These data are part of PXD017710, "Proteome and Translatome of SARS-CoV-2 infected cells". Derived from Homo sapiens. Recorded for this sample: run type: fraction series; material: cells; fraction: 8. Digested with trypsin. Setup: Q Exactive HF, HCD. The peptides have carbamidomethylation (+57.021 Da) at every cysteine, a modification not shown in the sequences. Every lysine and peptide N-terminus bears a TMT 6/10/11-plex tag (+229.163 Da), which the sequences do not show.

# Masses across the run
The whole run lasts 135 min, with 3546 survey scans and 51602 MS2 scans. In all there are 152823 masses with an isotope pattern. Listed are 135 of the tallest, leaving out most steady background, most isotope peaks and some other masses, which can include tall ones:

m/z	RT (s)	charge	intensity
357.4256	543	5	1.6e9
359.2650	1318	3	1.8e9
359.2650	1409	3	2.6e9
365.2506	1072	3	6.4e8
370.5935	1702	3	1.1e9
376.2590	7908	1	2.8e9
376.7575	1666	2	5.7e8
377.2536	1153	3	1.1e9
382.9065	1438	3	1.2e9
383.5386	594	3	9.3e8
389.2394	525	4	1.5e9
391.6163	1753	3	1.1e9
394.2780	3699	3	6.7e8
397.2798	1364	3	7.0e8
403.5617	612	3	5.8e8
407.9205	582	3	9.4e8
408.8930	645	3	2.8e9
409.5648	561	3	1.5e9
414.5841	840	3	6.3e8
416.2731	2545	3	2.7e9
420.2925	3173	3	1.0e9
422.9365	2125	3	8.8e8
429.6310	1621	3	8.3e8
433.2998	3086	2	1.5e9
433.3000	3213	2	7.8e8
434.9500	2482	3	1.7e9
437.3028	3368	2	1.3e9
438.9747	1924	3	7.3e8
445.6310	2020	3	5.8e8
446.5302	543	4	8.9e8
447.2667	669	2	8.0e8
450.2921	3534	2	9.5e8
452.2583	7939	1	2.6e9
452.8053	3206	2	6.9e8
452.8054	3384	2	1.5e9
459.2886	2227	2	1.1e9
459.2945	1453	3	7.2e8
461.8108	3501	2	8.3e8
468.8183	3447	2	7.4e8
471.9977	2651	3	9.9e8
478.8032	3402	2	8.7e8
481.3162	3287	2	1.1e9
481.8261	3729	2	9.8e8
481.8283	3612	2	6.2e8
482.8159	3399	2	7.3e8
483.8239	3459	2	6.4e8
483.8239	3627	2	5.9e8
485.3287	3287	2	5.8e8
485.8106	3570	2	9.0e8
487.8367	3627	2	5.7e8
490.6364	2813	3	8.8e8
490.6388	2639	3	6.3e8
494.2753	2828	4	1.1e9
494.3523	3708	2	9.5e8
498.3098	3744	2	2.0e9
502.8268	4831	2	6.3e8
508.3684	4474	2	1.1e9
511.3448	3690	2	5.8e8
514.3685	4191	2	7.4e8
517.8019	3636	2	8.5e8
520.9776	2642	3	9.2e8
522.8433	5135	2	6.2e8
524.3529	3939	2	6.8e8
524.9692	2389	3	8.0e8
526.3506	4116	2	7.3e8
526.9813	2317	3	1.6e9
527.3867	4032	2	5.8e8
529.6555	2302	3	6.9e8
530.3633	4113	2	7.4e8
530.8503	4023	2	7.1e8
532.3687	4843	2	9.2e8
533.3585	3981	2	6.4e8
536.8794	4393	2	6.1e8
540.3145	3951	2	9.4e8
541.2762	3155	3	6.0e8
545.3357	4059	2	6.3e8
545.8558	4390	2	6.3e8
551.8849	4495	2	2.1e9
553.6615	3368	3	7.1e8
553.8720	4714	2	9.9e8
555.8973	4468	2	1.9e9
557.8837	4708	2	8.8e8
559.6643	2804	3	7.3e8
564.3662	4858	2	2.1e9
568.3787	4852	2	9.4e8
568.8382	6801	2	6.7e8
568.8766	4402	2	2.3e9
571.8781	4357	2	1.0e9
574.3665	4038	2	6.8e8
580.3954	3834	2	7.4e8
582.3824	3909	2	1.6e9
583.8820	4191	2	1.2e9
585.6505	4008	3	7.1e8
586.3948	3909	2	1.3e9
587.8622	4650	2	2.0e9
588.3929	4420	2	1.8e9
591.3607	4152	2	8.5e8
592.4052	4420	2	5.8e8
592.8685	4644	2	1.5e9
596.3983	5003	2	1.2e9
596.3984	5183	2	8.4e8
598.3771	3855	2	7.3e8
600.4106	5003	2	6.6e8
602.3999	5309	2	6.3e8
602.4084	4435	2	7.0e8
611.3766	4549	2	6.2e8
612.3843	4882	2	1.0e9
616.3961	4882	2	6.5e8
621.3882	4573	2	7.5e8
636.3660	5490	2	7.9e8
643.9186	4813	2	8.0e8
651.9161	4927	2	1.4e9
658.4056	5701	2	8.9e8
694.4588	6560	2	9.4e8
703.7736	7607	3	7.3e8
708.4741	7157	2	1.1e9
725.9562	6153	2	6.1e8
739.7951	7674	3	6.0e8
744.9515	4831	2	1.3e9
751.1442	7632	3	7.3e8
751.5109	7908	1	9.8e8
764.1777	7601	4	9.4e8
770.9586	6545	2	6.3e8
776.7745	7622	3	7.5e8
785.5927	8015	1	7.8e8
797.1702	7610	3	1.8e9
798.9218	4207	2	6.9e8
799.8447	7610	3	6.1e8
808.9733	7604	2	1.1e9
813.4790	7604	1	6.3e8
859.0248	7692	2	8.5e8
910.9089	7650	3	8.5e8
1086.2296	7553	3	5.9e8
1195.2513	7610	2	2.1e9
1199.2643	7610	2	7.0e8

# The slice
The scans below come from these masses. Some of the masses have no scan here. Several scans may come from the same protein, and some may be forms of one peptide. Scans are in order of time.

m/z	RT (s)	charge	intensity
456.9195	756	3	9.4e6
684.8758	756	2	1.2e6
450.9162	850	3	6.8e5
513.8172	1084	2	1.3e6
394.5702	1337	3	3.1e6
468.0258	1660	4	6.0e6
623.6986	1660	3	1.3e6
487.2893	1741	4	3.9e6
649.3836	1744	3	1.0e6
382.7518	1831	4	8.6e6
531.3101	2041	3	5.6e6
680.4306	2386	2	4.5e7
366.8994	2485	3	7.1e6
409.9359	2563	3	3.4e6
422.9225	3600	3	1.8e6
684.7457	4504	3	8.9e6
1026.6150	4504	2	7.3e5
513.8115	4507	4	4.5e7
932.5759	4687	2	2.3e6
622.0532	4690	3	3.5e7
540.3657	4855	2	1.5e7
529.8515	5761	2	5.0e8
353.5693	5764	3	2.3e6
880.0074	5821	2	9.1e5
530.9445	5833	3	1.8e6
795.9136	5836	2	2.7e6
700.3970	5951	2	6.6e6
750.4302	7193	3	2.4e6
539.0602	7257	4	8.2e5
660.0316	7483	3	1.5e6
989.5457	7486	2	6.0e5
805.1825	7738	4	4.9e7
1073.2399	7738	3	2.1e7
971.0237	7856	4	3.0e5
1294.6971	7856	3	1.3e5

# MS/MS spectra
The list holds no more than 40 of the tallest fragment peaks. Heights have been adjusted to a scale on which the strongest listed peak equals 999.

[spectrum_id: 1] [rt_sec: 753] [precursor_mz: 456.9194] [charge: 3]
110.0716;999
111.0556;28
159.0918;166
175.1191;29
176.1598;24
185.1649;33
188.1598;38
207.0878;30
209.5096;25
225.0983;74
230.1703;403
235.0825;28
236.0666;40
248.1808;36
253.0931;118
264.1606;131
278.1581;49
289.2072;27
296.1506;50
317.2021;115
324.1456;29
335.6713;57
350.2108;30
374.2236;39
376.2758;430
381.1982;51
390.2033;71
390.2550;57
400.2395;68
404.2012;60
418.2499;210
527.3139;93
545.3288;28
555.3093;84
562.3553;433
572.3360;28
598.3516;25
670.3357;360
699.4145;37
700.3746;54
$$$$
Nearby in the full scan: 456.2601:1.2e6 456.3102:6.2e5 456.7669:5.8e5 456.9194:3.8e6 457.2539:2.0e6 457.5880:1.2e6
Peptide call: STHDHWK (very high)
Source protein: Inorganic pyrophosphatase (PPA1, Q15181)
Fragment matches:
376.2758 y1
562.3553 y2
699.4145 y3
350.2108 y3(2+)
317.2021 b1
418.2499 b2
555.3093 b3
278.1581 b3(2+)
670.3357 b4
335.6713 b4(2+)
404.2012 b5(2+)
545.3288 y2-NH3
400.2395 b2-H2O
289.2072 a1
390.2550 a2
527.3139 a3
225.0983 internal HD-CO
253.0931 internal HD
296.1506 internal HW-CO
324.1456 internal HW
110.0716 imm H
159.0918 imm W
230.1703 intact tag

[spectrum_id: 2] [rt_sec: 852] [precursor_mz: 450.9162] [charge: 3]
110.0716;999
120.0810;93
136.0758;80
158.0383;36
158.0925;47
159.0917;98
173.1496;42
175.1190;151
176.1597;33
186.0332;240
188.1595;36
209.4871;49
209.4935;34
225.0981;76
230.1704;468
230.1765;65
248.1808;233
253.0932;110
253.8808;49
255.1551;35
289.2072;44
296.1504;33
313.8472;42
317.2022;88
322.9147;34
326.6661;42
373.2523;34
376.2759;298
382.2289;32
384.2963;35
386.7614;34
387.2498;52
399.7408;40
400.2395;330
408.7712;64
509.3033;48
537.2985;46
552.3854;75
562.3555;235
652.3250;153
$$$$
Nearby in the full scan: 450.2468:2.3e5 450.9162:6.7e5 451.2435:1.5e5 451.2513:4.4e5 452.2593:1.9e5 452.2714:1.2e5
Against scan 1, this peptide measures about 18.01 Da lighter. Shared peaks include that scan's b1, y1 and y2. Moved by the same mass, divided by the ion's charge: that scan's b2 to 400.2395, b3 to 537.2985, b4 to 652.3250, b4(2+) to 326.6661.
Peptide call: ST[Dehydrated]HDHWK (moderate); S[Dehydrated]THDHWK (very low)
Source protein: Inorganic pyrophosphatase (PPA1, Q15181)
Fragment matches (first sequence):
376.2759 y1
562.3555 y2
317.2022 b1
400.2395 b2
537.2985 b3
652.3250 b4
326.6661 b4(2+)
382.2289 b2-H2O
289.2072 a1
509.3033 a3
225.0981 internal HD-CO
253.0932 internal HD
110.0716 imm H
159.0917 imm W
230.1704 intact tag

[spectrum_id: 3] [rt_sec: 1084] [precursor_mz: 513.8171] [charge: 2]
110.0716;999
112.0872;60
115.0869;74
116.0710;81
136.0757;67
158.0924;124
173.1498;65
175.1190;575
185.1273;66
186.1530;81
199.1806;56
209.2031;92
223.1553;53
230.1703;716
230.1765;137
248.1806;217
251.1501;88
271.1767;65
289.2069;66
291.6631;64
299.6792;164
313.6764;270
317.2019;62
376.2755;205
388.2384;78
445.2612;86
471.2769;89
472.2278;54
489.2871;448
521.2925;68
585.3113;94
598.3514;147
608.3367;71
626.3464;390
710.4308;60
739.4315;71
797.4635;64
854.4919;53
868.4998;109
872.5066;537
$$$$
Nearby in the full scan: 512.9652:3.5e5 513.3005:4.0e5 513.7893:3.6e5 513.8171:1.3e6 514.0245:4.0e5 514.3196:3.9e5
Peptide call: SATHLLR (very high)
Source protein: Annexin A8 (ANXA8, P13928) (or a close relative)
Fragment matches:
175.1190 y1
710.4308 y6
317.2019 b1
388.2384 b2
489.2871 b3
626.3464 b4
313.6764 b4(2+)
739.4315 b5
158.0924 y1-NH3
271.1767 y2-NH3
471.2769 b3-H2O
608.3367 b4-H2O
289.2069 a1
598.3514 a4
223.1553 internal HL-CO
251.1501 internal HL
110.0716 imm H
112.0872 imm R-NH3
230.1703 intact tag

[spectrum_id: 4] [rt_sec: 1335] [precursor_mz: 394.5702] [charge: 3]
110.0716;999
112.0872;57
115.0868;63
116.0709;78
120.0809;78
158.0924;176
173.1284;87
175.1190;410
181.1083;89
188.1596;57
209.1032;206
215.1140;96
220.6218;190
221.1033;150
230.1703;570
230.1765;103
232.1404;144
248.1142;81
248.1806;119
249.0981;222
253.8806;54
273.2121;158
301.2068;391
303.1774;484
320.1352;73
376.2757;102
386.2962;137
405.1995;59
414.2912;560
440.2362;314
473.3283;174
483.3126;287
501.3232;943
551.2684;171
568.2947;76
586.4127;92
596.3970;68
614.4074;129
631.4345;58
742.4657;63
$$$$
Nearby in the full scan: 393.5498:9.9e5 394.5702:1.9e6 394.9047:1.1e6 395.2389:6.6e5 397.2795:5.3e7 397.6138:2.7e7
Peptide call: ALSLQHAGR (very high)
Source protein: Alsin (ALS2, Q96Q42)
Fragment matches:
175.1190 y1
232.1404 y2
303.1774 y3
440.2362 y4
220.6218 y4(2+)
568.2947 y5
301.2068 b1
414.2912 b2
501.3232 b3
614.4074 b4
742.4657 b5
158.0924 y1-NH3
215.1140 y2-NH3
551.2684 y5-NH3
483.3126 b3-H2O
596.3970 b4-H2O
273.2121 a1
386.2962 a2
473.3283 a3
586.4127 a4
181.1083 internal HA-CO
209.1032 internal HA
110.0716 imm H
112.0872 imm R-NH3
230.1703 intact tag

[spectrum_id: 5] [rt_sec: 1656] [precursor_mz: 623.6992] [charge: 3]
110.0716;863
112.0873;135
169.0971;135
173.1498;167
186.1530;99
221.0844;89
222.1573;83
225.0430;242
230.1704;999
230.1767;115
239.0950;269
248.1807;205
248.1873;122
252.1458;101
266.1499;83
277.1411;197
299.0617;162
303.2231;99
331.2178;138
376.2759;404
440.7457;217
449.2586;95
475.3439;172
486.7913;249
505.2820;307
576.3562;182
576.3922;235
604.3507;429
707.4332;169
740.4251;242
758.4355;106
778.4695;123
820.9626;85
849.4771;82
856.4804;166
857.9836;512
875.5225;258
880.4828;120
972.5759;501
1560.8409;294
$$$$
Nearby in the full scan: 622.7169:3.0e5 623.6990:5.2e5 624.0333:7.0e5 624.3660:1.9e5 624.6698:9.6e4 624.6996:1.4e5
Peptide call: TSSVHRPPAMTVK (very high)
Source protein: DNA polymerase delta subunit 3 (POLD3, Q15054)
Fragment matches:
376.2759 y1
475.3439 y2
576.3922 y3
707.4332 y4
778.4695 y5
875.5225 y6
972.5759 y7
486.7913 y7(2+)
331.2178 b1
505.2820 b3
604.3507 b4
449.2586 b6(2+)
880.4828 b6-NH3
440.7457 b6-NH3(2+)
303.2231 a1
576.3562 a4
169.0971 internal PA
266.1499 internal PPA
110.0716 imm H
112.0873 imm R-NH3
230.1704 intact tag

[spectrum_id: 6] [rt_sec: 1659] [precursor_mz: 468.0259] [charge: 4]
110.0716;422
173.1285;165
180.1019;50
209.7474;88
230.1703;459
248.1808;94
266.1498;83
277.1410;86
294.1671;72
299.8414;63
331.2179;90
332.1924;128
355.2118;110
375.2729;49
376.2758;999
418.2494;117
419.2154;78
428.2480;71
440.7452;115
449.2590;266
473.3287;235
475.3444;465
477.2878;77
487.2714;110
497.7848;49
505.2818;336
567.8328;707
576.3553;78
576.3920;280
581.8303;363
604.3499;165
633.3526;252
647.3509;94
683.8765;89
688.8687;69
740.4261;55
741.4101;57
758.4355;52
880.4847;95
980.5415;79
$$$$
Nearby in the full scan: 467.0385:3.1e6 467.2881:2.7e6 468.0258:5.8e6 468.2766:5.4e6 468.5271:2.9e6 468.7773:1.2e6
The same neutral mass as scan 5, in a different charge state and at about the same time. Shared peaks include scan 5's b1, b3, b4, b6(2+), y1, y2 and y3.
Peptide call: TSSVHRPPAMTVK (very high)
Source protein: DNA polymerase delta subunit 3 (POLD3, Q15054)
Fragment matches:
376.2758 y1
475.3444 y2
576.3920 y3
331.2179 b1
418.2494 b2
505.2818 b3
604.3499 b4
741.4101 b5
449.2590 b6(2+)
299.8414 b6(3+)
497.7848 b7(2+)
332.1924 b7(3+)
581.8303 b9(2+)
647.3509 b10(2+)
487.2714 b3-H2O
880.4847 b6-NH3
440.7452 b6-NH3(2+)
688.8687 b11-H2O(2+)
477.2878 a3
576.3553 a4
266.1498 internal PPA
294.1671 internal HR
110.0716 imm H
230.1703 intact tag

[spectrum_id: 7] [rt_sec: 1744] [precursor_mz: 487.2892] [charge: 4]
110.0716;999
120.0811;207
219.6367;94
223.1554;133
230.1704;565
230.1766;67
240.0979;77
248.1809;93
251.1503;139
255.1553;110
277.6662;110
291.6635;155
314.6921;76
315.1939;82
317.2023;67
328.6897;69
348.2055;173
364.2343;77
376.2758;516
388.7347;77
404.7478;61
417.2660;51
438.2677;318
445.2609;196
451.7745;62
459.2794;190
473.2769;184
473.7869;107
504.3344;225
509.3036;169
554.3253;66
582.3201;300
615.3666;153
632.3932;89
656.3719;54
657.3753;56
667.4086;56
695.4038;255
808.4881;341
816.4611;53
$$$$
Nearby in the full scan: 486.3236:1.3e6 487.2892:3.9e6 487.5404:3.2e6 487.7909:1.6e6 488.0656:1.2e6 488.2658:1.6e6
Peptide call: SQHLLHLQQQQK (very high)
Source protein: mRNA decay activator protein ZFP36L2 (ZFP36L2, P47974)
Fragment matches:
376.2758 y1
504.3344 y2
632.3932 y3
317.2023 b1
445.2609 b2
582.3201 b3
291.6635 b3(2+)
695.4038 b4
348.2055 b4(2+)
808.4881 b5
404.7478 b5(2+)
473.2769 b6(2+)
615.3666 y3-NH3
417.2660 a2
554.3253 a3
667.4086 a4
223.1554 internal HL-CO
251.1503 internal HL
364.2343 internal HLL
110.0716 imm H
230.1704 intact tag

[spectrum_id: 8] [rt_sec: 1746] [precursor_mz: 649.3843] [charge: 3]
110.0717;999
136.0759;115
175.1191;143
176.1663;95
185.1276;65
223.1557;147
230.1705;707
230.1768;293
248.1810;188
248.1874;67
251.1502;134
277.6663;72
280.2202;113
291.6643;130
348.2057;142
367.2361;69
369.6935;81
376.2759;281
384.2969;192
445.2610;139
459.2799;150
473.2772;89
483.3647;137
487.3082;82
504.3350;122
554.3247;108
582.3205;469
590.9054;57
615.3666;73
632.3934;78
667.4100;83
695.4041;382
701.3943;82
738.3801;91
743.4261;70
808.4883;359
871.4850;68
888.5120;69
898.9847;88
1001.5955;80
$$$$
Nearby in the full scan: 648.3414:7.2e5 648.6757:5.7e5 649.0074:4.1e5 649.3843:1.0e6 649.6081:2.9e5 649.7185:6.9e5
The same neutral mass as scan 7, in a different charge state and at about the same time. The peaks in common include scan 7's b3(2+), b4, b4(2+), b5, b6(2+), y1, y2 and y3.
Peptide call: SQHLLHLQQQQK (very high)
Source protein: mRNA decay activator protein ZFP36L2 (ZFP36L2, P47974)
Fragment matches:
376.2759 y1
504.3350 y2
632.3934 y3
888.5120 y5
1001.5955 y6
445.2610 b2
582.3205 b3
291.6643 b3(2+)
695.4041 b4
348.2057 b4(2+)
808.4883 b5
473.2772 b6(2+)
487.3082 y2-NH3
615.3666 y3-NH3
743.4261 y4-NH3
871.4850 y5-NH3
554.3247 a3
667.4100 a4
223.1557 internal HL-CO
251.1502 internal HL
110.0717 imm H
230.1705 intact tag

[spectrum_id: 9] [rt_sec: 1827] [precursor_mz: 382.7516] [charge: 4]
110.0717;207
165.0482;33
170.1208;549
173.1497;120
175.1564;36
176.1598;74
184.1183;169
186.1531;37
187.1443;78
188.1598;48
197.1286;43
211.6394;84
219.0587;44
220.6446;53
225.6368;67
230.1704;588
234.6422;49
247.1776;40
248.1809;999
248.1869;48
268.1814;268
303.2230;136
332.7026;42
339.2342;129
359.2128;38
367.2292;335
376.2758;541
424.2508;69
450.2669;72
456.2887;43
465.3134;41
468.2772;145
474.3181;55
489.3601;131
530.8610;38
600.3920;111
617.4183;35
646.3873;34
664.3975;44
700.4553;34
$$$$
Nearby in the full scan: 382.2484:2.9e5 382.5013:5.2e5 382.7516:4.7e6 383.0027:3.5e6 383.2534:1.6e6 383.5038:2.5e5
Peptide call: HTVKIDK (very low)
Source protein: FERM and PDZ domain-containing protein 1 (FRMPD1, Q5SYB0), if the peptide is right
Fragment matches:
376.2758 y1
530.8610 y5(2+)
367.2292 b1
184.1183 b1(2+)
468.2772 b2
234.6422 b2(2+)
450.2669 b2-H2O
225.6368 b2-H2O(2+)
339.2342 a1
110.0717 imm H
230.1704 intact tag

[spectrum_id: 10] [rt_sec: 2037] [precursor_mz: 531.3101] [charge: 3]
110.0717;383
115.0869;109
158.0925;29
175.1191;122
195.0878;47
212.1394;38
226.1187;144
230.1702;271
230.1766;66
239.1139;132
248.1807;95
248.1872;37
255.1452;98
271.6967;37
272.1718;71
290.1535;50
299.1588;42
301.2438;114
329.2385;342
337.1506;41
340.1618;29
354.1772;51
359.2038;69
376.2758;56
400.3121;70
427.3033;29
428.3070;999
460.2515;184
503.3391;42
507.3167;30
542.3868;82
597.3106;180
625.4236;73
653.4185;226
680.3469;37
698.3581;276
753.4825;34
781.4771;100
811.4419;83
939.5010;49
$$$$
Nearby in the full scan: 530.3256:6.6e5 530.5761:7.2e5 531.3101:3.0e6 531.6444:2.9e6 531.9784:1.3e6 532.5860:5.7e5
Peptide call: VVPQQITHTSPR (very high)
Source protein: Histone deacetylase complex subunit SAP130 (SAP130, Q9H0E3)
Fragment matches:
175.1191 y1
272.1718 y2
359.2038 y3
460.2515 y4
597.3106 y5
299.1588 y5(2+)
698.3581 y6
811.4419 y7
939.5010 y8
329.2385 b1
428.3070 b2
653.4185 b4
781.4771 b5
158.0925 y1-NH3
255.1452 y2-NH3
290.1535 y5-H2O(2+)
680.3469 y6-H2O
301.2438 a1
400.3121 a2
625.4236 a4
753.4825 a5
226.1187 internal PQ
239.1139 internal TH
340.1618 internal THT
354.1772 internal PQQ
110.0717 imm H
230.1702 intact tag

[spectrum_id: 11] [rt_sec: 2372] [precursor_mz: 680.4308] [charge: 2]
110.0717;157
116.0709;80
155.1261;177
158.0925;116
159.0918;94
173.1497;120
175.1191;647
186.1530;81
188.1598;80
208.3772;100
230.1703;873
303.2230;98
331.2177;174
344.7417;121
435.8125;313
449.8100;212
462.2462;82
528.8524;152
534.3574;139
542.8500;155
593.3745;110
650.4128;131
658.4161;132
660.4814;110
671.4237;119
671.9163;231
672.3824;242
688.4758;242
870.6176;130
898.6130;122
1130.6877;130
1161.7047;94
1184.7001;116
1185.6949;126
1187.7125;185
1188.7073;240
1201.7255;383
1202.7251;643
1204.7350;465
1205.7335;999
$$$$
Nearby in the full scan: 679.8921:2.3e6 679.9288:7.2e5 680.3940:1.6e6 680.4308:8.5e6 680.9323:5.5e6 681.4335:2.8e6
Peptide call: TKPIWTR (high)
Source protein: Heat shock protein HSP 90-beta (HSP90AB1, P08238) (or a close relative)
Fragment matches:
175.1191 y1
462.2462 y3
672.3824 y5
331.2177 b1
688.4758 b2
898.6130 b4
449.8100 b4(2+)
542.8500 b5(2+)
593.3745 b6(2+)
158.0925 y1-NH3
303.2230 a1
660.4814 a2
870.6176 a4
671.4237 p-H2O(2+)
671.9163 p-NH3(2+)
159.0918 imm W
230.1703 intact tag

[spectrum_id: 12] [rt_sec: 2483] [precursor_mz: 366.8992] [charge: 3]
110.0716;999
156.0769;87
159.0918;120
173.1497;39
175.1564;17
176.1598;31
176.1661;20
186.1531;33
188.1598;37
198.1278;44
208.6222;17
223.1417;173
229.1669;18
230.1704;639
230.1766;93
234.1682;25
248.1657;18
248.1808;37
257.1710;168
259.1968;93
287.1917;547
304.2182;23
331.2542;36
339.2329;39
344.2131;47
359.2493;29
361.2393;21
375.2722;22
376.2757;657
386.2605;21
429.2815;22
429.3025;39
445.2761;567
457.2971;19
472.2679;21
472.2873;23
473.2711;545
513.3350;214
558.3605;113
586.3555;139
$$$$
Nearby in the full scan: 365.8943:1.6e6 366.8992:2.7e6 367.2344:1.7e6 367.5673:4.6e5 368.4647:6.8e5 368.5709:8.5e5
Peptide call: GGGIAHK selected as M+1 (moderate)
Source protein: Branched-chain alpha-ketoacid dehydrogenase kinase (BCKDK, O14874), if the peptide is right
Fragment matches:
376.2757 y1
513.3350 y2
257.1710 y2(2+)
287.1917 b1
344.2131 b2
359.2493 y1-NH3
259.1968 a1
110.0716 imm H
230.1704 intact tag

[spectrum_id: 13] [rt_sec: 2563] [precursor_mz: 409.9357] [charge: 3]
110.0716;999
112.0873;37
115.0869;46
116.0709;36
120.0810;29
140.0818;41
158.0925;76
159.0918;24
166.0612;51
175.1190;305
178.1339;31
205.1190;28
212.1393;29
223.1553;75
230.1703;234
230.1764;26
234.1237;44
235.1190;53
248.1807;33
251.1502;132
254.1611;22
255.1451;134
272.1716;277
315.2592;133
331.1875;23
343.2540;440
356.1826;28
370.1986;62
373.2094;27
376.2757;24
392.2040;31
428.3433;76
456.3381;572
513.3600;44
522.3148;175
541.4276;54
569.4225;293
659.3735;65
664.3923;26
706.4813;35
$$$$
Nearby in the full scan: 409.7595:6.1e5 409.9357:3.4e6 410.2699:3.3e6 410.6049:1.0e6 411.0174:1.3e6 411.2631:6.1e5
Peptide call: LLIHLHPR (very high)
Source protein: Negative elongation factor B (NELFB, Q8WX92)
Fragment matches:
175.1190 y1
272.1716 y2
205.1190 y3(2+)
522.3148 y4
659.3735 y5
343.2540 b1
456.3381 b2
569.4225 b3
706.4813 b4
158.0925 y1-NH3
254.1611 y2-H2O
255.1451 y2-NH3
392.2040 y3-NH3
315.2592 a1
428.3433 a2
541.4276 a3
223.1553 internal IH-CO
235.1190 internal HP
251.1502 internal IH
110.0716 imm H
112.0873 imm R-NH3
230.1703 intact tag

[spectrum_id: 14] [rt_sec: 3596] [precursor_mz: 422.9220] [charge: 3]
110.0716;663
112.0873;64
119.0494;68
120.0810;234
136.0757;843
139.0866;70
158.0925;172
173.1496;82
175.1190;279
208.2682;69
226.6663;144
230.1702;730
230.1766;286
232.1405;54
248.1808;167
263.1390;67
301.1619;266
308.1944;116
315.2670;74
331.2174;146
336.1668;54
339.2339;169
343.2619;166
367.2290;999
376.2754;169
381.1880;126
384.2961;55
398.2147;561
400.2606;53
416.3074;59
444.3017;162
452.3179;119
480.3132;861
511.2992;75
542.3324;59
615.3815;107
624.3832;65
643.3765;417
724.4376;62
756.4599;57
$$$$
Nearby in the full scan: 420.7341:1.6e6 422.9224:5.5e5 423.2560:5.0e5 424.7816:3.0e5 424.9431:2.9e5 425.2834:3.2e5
Peptide call: HIYLLPS[Dehydrated]GR (high)
Source protein: Aspartate aminotransferase, cytoplasmic (GOT1, P17174)
Fragment matches:
175.1190 y1
232.1405 y2
301.1619 y3
398.2147 y4
511.2992 y5
624.3832 y6
367.2290 b1
480.3132 b2
643.3765 b3
756.4599 b4
158.0925 y1-NH3
381.1880 y4-NH3
339.2339 a1
452.3179 a2
615.3815 a3
110.0716 imm H
112.0873 imm R-NH3
136.0757 imm Y
230.1702 intact tag

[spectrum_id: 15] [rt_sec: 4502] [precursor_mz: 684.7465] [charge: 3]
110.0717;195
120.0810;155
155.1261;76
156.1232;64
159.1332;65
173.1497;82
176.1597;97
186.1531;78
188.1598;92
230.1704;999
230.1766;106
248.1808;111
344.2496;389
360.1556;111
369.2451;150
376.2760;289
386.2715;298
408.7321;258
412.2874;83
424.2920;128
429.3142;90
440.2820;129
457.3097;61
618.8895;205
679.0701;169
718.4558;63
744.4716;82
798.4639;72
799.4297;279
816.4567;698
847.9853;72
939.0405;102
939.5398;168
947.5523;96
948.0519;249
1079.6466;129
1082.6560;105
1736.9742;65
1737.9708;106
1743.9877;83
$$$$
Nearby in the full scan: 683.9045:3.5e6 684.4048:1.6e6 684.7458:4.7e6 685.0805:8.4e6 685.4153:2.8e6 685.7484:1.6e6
Peptide call: RAPFDLFENKK (very high)
Source protein: Heat shock protein HSP 90-beta (HSP90AB1, P08238) (or a close relative)
Fragment matches:
376.2760 y1
424.2920 y3(2+)
618.8895 y6(2+)
798.4639 y9(2+)
386.2715 b1
457.3097 b2
816.4567 b5
408.7321 b5(2+)
440.2820 b2-NH3
799.4297 b5-NH3
429.3142 a2
679.0701 p-NH3(3+)
360.1556 internal PFD
120.0810 imm F
230.1704 intact tag

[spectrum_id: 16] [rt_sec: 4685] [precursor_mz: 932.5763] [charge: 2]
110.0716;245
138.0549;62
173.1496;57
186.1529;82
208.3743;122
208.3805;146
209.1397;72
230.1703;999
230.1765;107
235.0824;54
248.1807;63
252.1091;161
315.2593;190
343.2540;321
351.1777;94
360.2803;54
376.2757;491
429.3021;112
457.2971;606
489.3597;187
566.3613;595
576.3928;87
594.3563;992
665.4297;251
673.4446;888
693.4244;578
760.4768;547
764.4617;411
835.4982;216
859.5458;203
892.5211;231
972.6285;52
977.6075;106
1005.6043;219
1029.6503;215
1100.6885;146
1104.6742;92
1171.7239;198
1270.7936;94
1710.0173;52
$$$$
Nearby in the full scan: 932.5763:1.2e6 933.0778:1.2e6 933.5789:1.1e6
Peptide call: LNHVAAGLVSPSLK (very high)
Source protein: Serine/arginine-rich splicing factor 11 (SRSF11, Q05519)
Fragment matches:
376.2757 y1
489.3597 y2
576.3928 y3
673.4446 y4
760.4768 y5
859.5458 y6
972.6285 y7
1029.6503 y8
1100.6885 y9
1171.7239 y10
1270.7936 y11
343.2540 b1
457.2971 b2
594.3563 b3
693.4244 b4
764.4617 b5
835.4982 b6
892.5211 b7
1005.6043 b8
1104.6742 b9
315.2593 a1
429.3021 a2
566.3613 a3
665.4297 a4
977.6075 a8
252.1091 internal NH
351.1777 internal NHV
110.0716 imm H
230.1703 intact tag

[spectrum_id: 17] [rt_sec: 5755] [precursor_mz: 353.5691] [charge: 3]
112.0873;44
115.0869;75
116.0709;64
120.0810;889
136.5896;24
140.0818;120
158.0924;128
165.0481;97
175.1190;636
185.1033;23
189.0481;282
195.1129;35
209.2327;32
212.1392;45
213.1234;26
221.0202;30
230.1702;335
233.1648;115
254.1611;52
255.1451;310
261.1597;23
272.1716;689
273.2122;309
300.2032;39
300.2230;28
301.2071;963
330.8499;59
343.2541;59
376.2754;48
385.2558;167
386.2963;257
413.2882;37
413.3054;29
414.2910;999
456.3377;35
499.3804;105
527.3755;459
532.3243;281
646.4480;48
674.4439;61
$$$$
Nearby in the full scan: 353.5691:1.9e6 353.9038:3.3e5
Peptide call: ALLFIPR (high)
Source protein: Heat shock protein HSP 90-beta (HSP90AB1, P08238) (or a close relative)
Fragment matches:
175.1190 y1
272.1716 y2
136.5896 y2(2+)
385.2558 y3
532.3243 y4
301.2071 b1
414.2910 b2
527.3755 b3
674.4439 b4
158.0924 y1-NH3
254.1611 y2-H2O
255.1451 y2-NH3
273.2122 a1
386.2963 a2
499.3804 a3
646.4480 a4
233.1648 internal LF-CO
261.1597 internal LF
112.0873 imm R-NH3
120.0810 imm F
230.1702 intact tag

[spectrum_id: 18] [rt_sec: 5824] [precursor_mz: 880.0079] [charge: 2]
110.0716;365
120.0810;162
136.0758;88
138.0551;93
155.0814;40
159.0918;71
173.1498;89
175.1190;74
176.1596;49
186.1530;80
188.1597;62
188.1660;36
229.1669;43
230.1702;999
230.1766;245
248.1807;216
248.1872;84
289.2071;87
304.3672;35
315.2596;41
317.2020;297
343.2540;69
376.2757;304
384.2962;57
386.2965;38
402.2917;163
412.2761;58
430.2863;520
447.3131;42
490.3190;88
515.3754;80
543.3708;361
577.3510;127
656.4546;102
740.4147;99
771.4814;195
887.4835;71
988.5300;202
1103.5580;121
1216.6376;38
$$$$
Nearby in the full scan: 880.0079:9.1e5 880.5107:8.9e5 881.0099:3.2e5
Peptide call: SLIIN[Deamidated]TFYSNK (very high)
Source protein: Heat shock protein HSP 90-beta (HSP90AB1, P08238) (or a close relative)
Fragment matches:
376.2757 y1
490.3190 y2
577.3510 y3
740.4147 y4
887.4835 y5
988.5300 y6
1103.5580 y7
1216.6376 y8
317.2020 b1
430.2863 b2
543.3708 b3
656.4546 b4
771.4814 b5
412.2761 b2-H2O
289.2071 a1
402.2917 a2
515.3754 a3
120.0810 imm F
136.0758 imm Y
230.1702 intact tag

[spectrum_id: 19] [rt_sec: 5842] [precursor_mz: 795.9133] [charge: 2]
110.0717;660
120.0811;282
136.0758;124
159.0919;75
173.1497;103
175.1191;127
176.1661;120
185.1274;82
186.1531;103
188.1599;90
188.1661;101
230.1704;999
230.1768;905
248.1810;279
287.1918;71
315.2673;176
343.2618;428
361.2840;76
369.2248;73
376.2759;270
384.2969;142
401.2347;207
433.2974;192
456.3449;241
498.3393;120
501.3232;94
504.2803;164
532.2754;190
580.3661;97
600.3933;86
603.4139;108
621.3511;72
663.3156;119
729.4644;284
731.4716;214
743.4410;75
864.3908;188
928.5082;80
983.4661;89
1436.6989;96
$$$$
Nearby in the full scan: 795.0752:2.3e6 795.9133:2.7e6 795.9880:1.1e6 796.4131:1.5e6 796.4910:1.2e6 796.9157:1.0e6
Peptide call: GNMMSNFFGK (very high)
Source protein: DNA polymerase delta subunit 3 (POLD3, Q15054)
Fragment matches:
376.2759 y1
433.2974 y2
580.3661 y3
928.5082 y6
287.1918 b1
401.2347 b2
532.2754 b3
663.3156 b4
864.3908 b6
504.2803 a3
120.0811 imm F
230.1704 intact tag

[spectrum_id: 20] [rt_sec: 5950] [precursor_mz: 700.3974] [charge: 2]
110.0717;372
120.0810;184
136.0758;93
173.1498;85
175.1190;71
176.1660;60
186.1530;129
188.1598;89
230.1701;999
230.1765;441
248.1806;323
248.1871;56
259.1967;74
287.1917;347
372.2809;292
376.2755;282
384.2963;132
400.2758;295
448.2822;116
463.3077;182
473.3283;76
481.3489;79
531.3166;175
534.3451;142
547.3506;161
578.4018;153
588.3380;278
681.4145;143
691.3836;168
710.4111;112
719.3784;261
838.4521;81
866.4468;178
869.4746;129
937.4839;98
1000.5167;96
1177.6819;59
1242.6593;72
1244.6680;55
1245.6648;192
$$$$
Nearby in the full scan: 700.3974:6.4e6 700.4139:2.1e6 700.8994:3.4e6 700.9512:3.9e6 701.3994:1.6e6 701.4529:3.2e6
Peptide call: GIMGMFASK (very high)
Source protein: DNA polymerase delta subunit 3 (POLD3, Q15054)
Fragment matches:
376.2755 y1
463.3077 y2
534.3451 y3
681.4145 y4
869.4746 y6
1000.5167 y7
287.1917 b1
400.2758 b2
531.3166 b3
588.3380 b4
719.3784 b5
866.4468 b6
937.4839 b7
259.1967 a1
372.2809 a2
838.4521 a6
691.3836 p-H2O(2+)
120.0810 imm F
230.1701 intact tag

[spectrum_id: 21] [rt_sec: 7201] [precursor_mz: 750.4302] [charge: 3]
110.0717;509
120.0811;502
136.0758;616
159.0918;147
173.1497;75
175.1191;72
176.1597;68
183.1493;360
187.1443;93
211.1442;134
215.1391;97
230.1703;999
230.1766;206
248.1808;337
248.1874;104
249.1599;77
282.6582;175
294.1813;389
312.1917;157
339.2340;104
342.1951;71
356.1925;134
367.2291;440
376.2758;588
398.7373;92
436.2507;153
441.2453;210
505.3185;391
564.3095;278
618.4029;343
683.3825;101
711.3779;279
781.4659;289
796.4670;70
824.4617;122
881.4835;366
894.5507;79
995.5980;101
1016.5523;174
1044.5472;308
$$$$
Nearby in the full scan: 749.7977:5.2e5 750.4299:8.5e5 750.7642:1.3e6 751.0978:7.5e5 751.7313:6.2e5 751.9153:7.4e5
Peptide call: HS[Dehydrated]QFIGYPITLYLEK (low); HS[Dehydrated]QFLGYPITLYLEK (very low)
Source protein: Heat shock protein HSP 90-beta (HSP90AB1, P08238) (or a close relative)
Fragment matches (first sequence):
376.2758 y1
505.3185 y2
618.4029 y3
781.4659 y4
894.5507 y5
995.5980 y6
367.2291 b1
436.2507 b2
564.3095 b3
282.6582 b3(2+)
711.3779 b4
356.1925 b4(2+)
824.4617 b5
881.4835 b6
441.2453 b6(2+)
1044.5472 b7
339.2340 a1
683.3825 a4
796.4670 a5
1016.5523 a7
183.1493 internal PI-CO
187.1443 internal IT-CO
211.1442 internal PI
215.1391 internal IT
294.1813 internal PIT-H2O
312.1917 internal PIT
110.0717 imm H
120.0811 imm F
136.0758 imm Y
230.1703 intact tag

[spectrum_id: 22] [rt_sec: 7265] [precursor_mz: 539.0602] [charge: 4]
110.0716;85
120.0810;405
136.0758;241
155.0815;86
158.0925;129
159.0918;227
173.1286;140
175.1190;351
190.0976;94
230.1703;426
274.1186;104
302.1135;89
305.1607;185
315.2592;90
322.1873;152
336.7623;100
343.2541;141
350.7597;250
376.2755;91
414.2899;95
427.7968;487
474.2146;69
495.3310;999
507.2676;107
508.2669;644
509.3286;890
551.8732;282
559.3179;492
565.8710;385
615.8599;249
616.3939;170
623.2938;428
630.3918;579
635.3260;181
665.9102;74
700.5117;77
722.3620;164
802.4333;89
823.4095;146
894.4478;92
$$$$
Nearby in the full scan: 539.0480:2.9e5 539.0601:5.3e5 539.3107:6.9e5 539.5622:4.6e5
Peptide call: LKPGYLEATVDWFR (very high)
Source protein: Inorganic pyrophosphatase (PPA1, Q15181)
Fragment matches:
175.1190 y1
322.1873 y2
508.2669 y3
623.2938 y4
722.3620 y5
823.4095 y6
894.4478 y7
343.2541 b1
700.5117 b2
350.7597 b2(2+)
427.7968 b4(2+)
509.3286 b5(2+)
565.8710 b6(2+)
630.3918 b7(2+)
665.9102 b8(2+)
158.0925 y1-NH3
305.1607 y2-NH3
315.2592 a1
155.0815 internal PG
274.1186 internal DW-CO
302.1135 internal DW
120.0810 imm F
136.0758 imm Y
159.0918 imm W
230.1703 intact tag

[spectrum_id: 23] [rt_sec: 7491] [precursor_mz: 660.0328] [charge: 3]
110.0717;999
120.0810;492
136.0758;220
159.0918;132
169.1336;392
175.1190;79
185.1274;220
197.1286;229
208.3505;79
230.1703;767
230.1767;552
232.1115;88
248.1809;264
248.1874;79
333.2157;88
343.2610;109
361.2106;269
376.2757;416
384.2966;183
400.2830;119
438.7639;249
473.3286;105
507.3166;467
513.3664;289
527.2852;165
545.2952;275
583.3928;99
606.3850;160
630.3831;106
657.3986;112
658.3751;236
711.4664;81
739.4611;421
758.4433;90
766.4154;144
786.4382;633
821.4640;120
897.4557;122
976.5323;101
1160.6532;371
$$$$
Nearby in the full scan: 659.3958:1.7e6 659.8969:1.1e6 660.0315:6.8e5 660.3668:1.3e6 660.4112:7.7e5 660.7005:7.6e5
Peptide call: MPSLQPVVMCVMK (very high)
Source protein: Negative elongation factor B (NELFB, Q8WX92)
Fragment matches:
376.2757 y1
507.3166 y2
606.3850 y3
766.4154 y4
897.4557 y5
361.2106 b1
545.2952 b3
658.3751 b4
786.4382 b5
527.2852 b3-H2O
333.2157 a1
630.3831 a4
758.4433 a5
230.1703 intact tag

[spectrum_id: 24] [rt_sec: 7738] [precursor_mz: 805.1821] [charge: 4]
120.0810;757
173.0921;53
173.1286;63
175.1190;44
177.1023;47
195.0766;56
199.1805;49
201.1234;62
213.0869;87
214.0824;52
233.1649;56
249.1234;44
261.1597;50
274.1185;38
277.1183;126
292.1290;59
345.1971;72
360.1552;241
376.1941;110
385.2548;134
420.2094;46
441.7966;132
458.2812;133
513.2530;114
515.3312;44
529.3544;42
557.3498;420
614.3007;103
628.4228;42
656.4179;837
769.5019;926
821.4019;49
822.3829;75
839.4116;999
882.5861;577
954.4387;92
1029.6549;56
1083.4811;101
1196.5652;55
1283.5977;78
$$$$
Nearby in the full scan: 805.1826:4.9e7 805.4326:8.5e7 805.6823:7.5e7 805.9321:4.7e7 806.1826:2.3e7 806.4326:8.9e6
Peptide call: DLVVLLFETALLSSGFSLEDPQTHSNR (very high)
Source protein: Heat shock protein HSP 90-beta (HSP90AB1, P08238)
Fragment matches:
175.1190 y1
376.1941 y3
513.2530 y4
614.3007 y5
839.4116 y7
420.2094 y7(2+)
954.4387 y8
1083.4811 y9
1196.5652 y10
1283.5977 y11
345.1971 b1
458.2812 b2
557.3498 b3
656.4179 b4
769.5019 b5
882.5861 b6
1029.6549 b7
821.4019 y7-H2O
822.3829 y7-NH3
529.3544 a3
628.4228 a4
173.0921 internal TA
173.1286 internal LS-CO
201.1234 internal LS
213.0869 internal DP
233.1649 internal LF-CO
249.1234 internal FE-CO
261.1597 internal LF
274.1185 internal SGF-H2O
277.1183 internal FE
292.1290 internal SGF
120.0810 imm F

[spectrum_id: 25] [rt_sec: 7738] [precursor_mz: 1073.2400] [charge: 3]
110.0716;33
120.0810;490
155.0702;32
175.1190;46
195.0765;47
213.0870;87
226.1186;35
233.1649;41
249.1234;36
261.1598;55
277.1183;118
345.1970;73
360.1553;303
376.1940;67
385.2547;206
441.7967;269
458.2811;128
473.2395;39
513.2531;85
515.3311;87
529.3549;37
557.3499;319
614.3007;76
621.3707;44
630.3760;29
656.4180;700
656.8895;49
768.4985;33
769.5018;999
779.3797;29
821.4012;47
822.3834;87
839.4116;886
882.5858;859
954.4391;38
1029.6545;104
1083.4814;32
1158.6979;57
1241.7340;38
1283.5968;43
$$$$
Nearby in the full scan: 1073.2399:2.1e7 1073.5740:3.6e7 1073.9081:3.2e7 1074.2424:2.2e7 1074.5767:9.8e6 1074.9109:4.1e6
The same neutral mass as scan 24, in a different charge state and at about the same time. The peaks in common include scan 24's y1, y3, y4, y5, y7, y8, y9 and y11.
Peptide call: DLVVLLFETALLSSGFSLEDPQTHSNR (very high)
Source protein: Heat shock protein HSP 90-beta (HSP90AB1, P08238)
Fragment matches:
175.1190 y1
376.1940 y3
513.2531 y4
614.3007 y5
839.4116 y7
954.4391 y8
1083.4814 y9
1283.5968 y11
345.1970 b1
458.2811 b2
557.3499 b3
656.4180 b4
769.5018 b5
882.5858 b6
1029.6545 b7
1158.6979 b8
821.4012 y7-H2O
822.3834 y7-NH3
1241.7340 b9-H2O
529.3549 a3
213.0870 internal DP
226.1186 internal PQ
233.1649 internal LF-CO
249.1234 internal FE-CO
261.1598 internal LF
277.1183 internal FE
110.0716 imm H
120.0810 imm F

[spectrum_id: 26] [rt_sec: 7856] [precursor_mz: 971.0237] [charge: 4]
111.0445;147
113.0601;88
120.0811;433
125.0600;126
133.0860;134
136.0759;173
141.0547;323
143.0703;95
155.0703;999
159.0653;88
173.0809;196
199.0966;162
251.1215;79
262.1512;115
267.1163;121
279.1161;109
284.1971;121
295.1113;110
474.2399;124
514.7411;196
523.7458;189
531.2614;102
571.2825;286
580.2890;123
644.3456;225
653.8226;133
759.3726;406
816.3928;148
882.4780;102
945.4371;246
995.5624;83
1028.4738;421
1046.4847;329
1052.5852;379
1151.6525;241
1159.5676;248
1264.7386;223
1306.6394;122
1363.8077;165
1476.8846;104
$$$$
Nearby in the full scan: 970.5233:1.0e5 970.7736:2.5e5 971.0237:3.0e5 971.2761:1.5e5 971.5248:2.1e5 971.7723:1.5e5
Peptide call: EDGLDGETIFMYMFLAGLGLLVIVGLHQLLESR selected as M+2 (very high)
Source protein: Translocon-associated protein subunit alpha (SSR1, P43307)
Fragment matches:
262.1512 y2
882.4780 y7
995.5624 y8
1052.5852 y9
1151.6525 y10
1264.7386 y11
1363.8077 y12
1476.8846 y13
474.2399 b2
531.2614 b3
644.3456 b4
759.3726 b5
816.3928 b6
945.4371 b7
1046.4847 b8
1159.5676 b9
1306.6394 b10
1028.4738 b8-H2O
251.1215 internal FM-CO
267.1163 internal MY-CO
279.1161 internal FM
284.1971 internal LGL
295.1113 internal MY
120.0811 imm F
136.0759 imm Y

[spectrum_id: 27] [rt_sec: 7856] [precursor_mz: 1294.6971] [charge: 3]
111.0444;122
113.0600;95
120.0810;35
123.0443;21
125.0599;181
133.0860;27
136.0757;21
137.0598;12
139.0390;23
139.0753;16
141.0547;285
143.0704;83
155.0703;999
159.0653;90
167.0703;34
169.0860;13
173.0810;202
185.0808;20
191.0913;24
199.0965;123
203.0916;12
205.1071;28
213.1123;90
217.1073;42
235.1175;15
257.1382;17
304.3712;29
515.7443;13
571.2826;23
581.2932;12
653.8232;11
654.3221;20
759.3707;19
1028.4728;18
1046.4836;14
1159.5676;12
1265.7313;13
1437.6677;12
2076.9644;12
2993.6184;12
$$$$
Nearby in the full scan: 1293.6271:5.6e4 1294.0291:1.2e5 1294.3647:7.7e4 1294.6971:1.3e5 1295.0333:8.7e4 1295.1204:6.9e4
Peptide call: EDGLDGETIFMYMFLAGLGLLVIVGLHQLLESR selected as M+3 (low)
Source protein: Translocon-associated protein subunit alpha (SSR1, P43307), if the peptide is right
Fragment matches:
759.3707 b5
1046.4836 b8
1159.5676 b9
1437.6677 b11
1028.4728 b8-H2O
120.0810 imm F
136.0757 imm Y

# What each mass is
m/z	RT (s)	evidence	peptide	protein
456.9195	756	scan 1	STHDHWK	PPA1
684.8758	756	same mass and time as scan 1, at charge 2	STHDHWK	PPA1
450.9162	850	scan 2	ST[Dehydrated]HDHWK (site uncertain)	PPA1
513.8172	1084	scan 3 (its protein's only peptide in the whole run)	SATHLLR	ANXA8 (or a close relative) (rests on one peptide)
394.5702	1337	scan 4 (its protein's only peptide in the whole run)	ALSLQHAGR	ALS2 (rests on one peptide)
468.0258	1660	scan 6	TSSVHRPPAMTVK	POLD3
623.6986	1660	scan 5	TSSVHRPPAMTVK	POLD3
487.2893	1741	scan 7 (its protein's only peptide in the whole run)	SQHLLHLQQQQK	ZFP36L2 (rests on one peptide)
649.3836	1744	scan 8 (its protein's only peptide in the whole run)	SQHLLHLQQQQK	ZFP36L2 (rests on one peptide)
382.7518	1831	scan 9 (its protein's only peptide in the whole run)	HTVKIDK (only a guess)	FRMPD1, if the peptide is right (rests on one peptide)
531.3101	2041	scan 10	VVPQQITHTSPR	SAP130
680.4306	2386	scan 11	TKPIWTR	HSP90AB1 (or a close relative)
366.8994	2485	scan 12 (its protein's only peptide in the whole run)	GGGIAHK selected as M+1 (uncertain)	BCKDK, if the peptide is right (rests on one peptide)
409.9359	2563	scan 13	LLIHLHPR	NELFB
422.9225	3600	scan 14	HIYLLPS[Dehydrated]GR	GOT1
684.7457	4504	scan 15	RAPFDLFENKK	HSP90AB1 (or a close relative)
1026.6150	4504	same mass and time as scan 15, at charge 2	RAPFDLFENKK	HSP90AB1 (or a close relative)
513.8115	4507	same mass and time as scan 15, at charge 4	RAPFDLFENKK	HSP90AB1 (or a close relative)
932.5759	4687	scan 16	LNHVAAGLVSPSLK	SRSF11
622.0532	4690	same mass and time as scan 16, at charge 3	LNHVAAGLVSPSLK	SRSF11
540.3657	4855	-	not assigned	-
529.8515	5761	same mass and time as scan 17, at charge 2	ALLFIPR	HSP90AB1 (or a close relative)
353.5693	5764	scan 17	ALLFIPR	HSP90AB1 (or a close relative)
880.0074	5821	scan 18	SLIIN[Deamidated]TFYSNK	HSP90AB1 (or a close relative)
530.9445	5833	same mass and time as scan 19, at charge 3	GNMMSNFFGK	POLD3
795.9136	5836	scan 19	GNMMSNFFGK	POLD3
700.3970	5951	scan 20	GIMGMFASK	POLD3
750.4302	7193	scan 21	HS[Dehydrated]QFIGYPITLYLEK (I or L uncertain)	HSP90AB1 (or a close relative)
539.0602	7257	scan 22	LKPGYLEATVDWFR	PPA1
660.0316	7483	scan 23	MPSLQPVVMCVMK	NELFB
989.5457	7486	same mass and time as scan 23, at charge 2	MPSLQPVVMCVMK	NELFB
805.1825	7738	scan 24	DLVVLLFETALLSSGFSLEDPQTHSNR	HSP90AB1
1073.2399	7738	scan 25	DLVVLLFETALLSSGFSLEDPQTHSNR	HSP90AB1
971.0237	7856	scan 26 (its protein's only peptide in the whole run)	EDGLDGETIFMYMFLAGLGLLVIVGLHQLLESR selected as M+2	SSR1 (rests on one peptide)
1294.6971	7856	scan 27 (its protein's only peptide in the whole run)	EDGLDGETIFMYMFLAGLGLLVIVGLHQLLESR selected as M+3 (uncertain)	SSR1, if the peptide is right (rests on one peptide)

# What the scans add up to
- Scans 1, 2 and 22: 2 peptides of Inorganic pyrophosphatase (PPA1, Q15181). These scans cover residues 178-191 and 222-228 of its 289 residues.
- Scans 5, 6, 19 and 20: 3 peptides of DNA polymerase delta subunit 3 (POLD3, Q15054). These scans cover residues 191-199, 232-241 and 421-433 of its 466 residues.
- Scans 11, 15, 17, 18, 21, 24 and 25: 6 peptides of Heat shock protein HSP 90-beta (HSP90AB1, P08238). These scans cover residues 26-36, 205-219, 285-291, 331-348 and 653-679 of its 724 residues. 5 of the peptides could also come from a close relative.
- Scans 13 and 23: 2 peptides of Negative elongation factor B (NELFB, Q8WX92). These scans cover residues 106-118 and 507-514 of its 580 residues.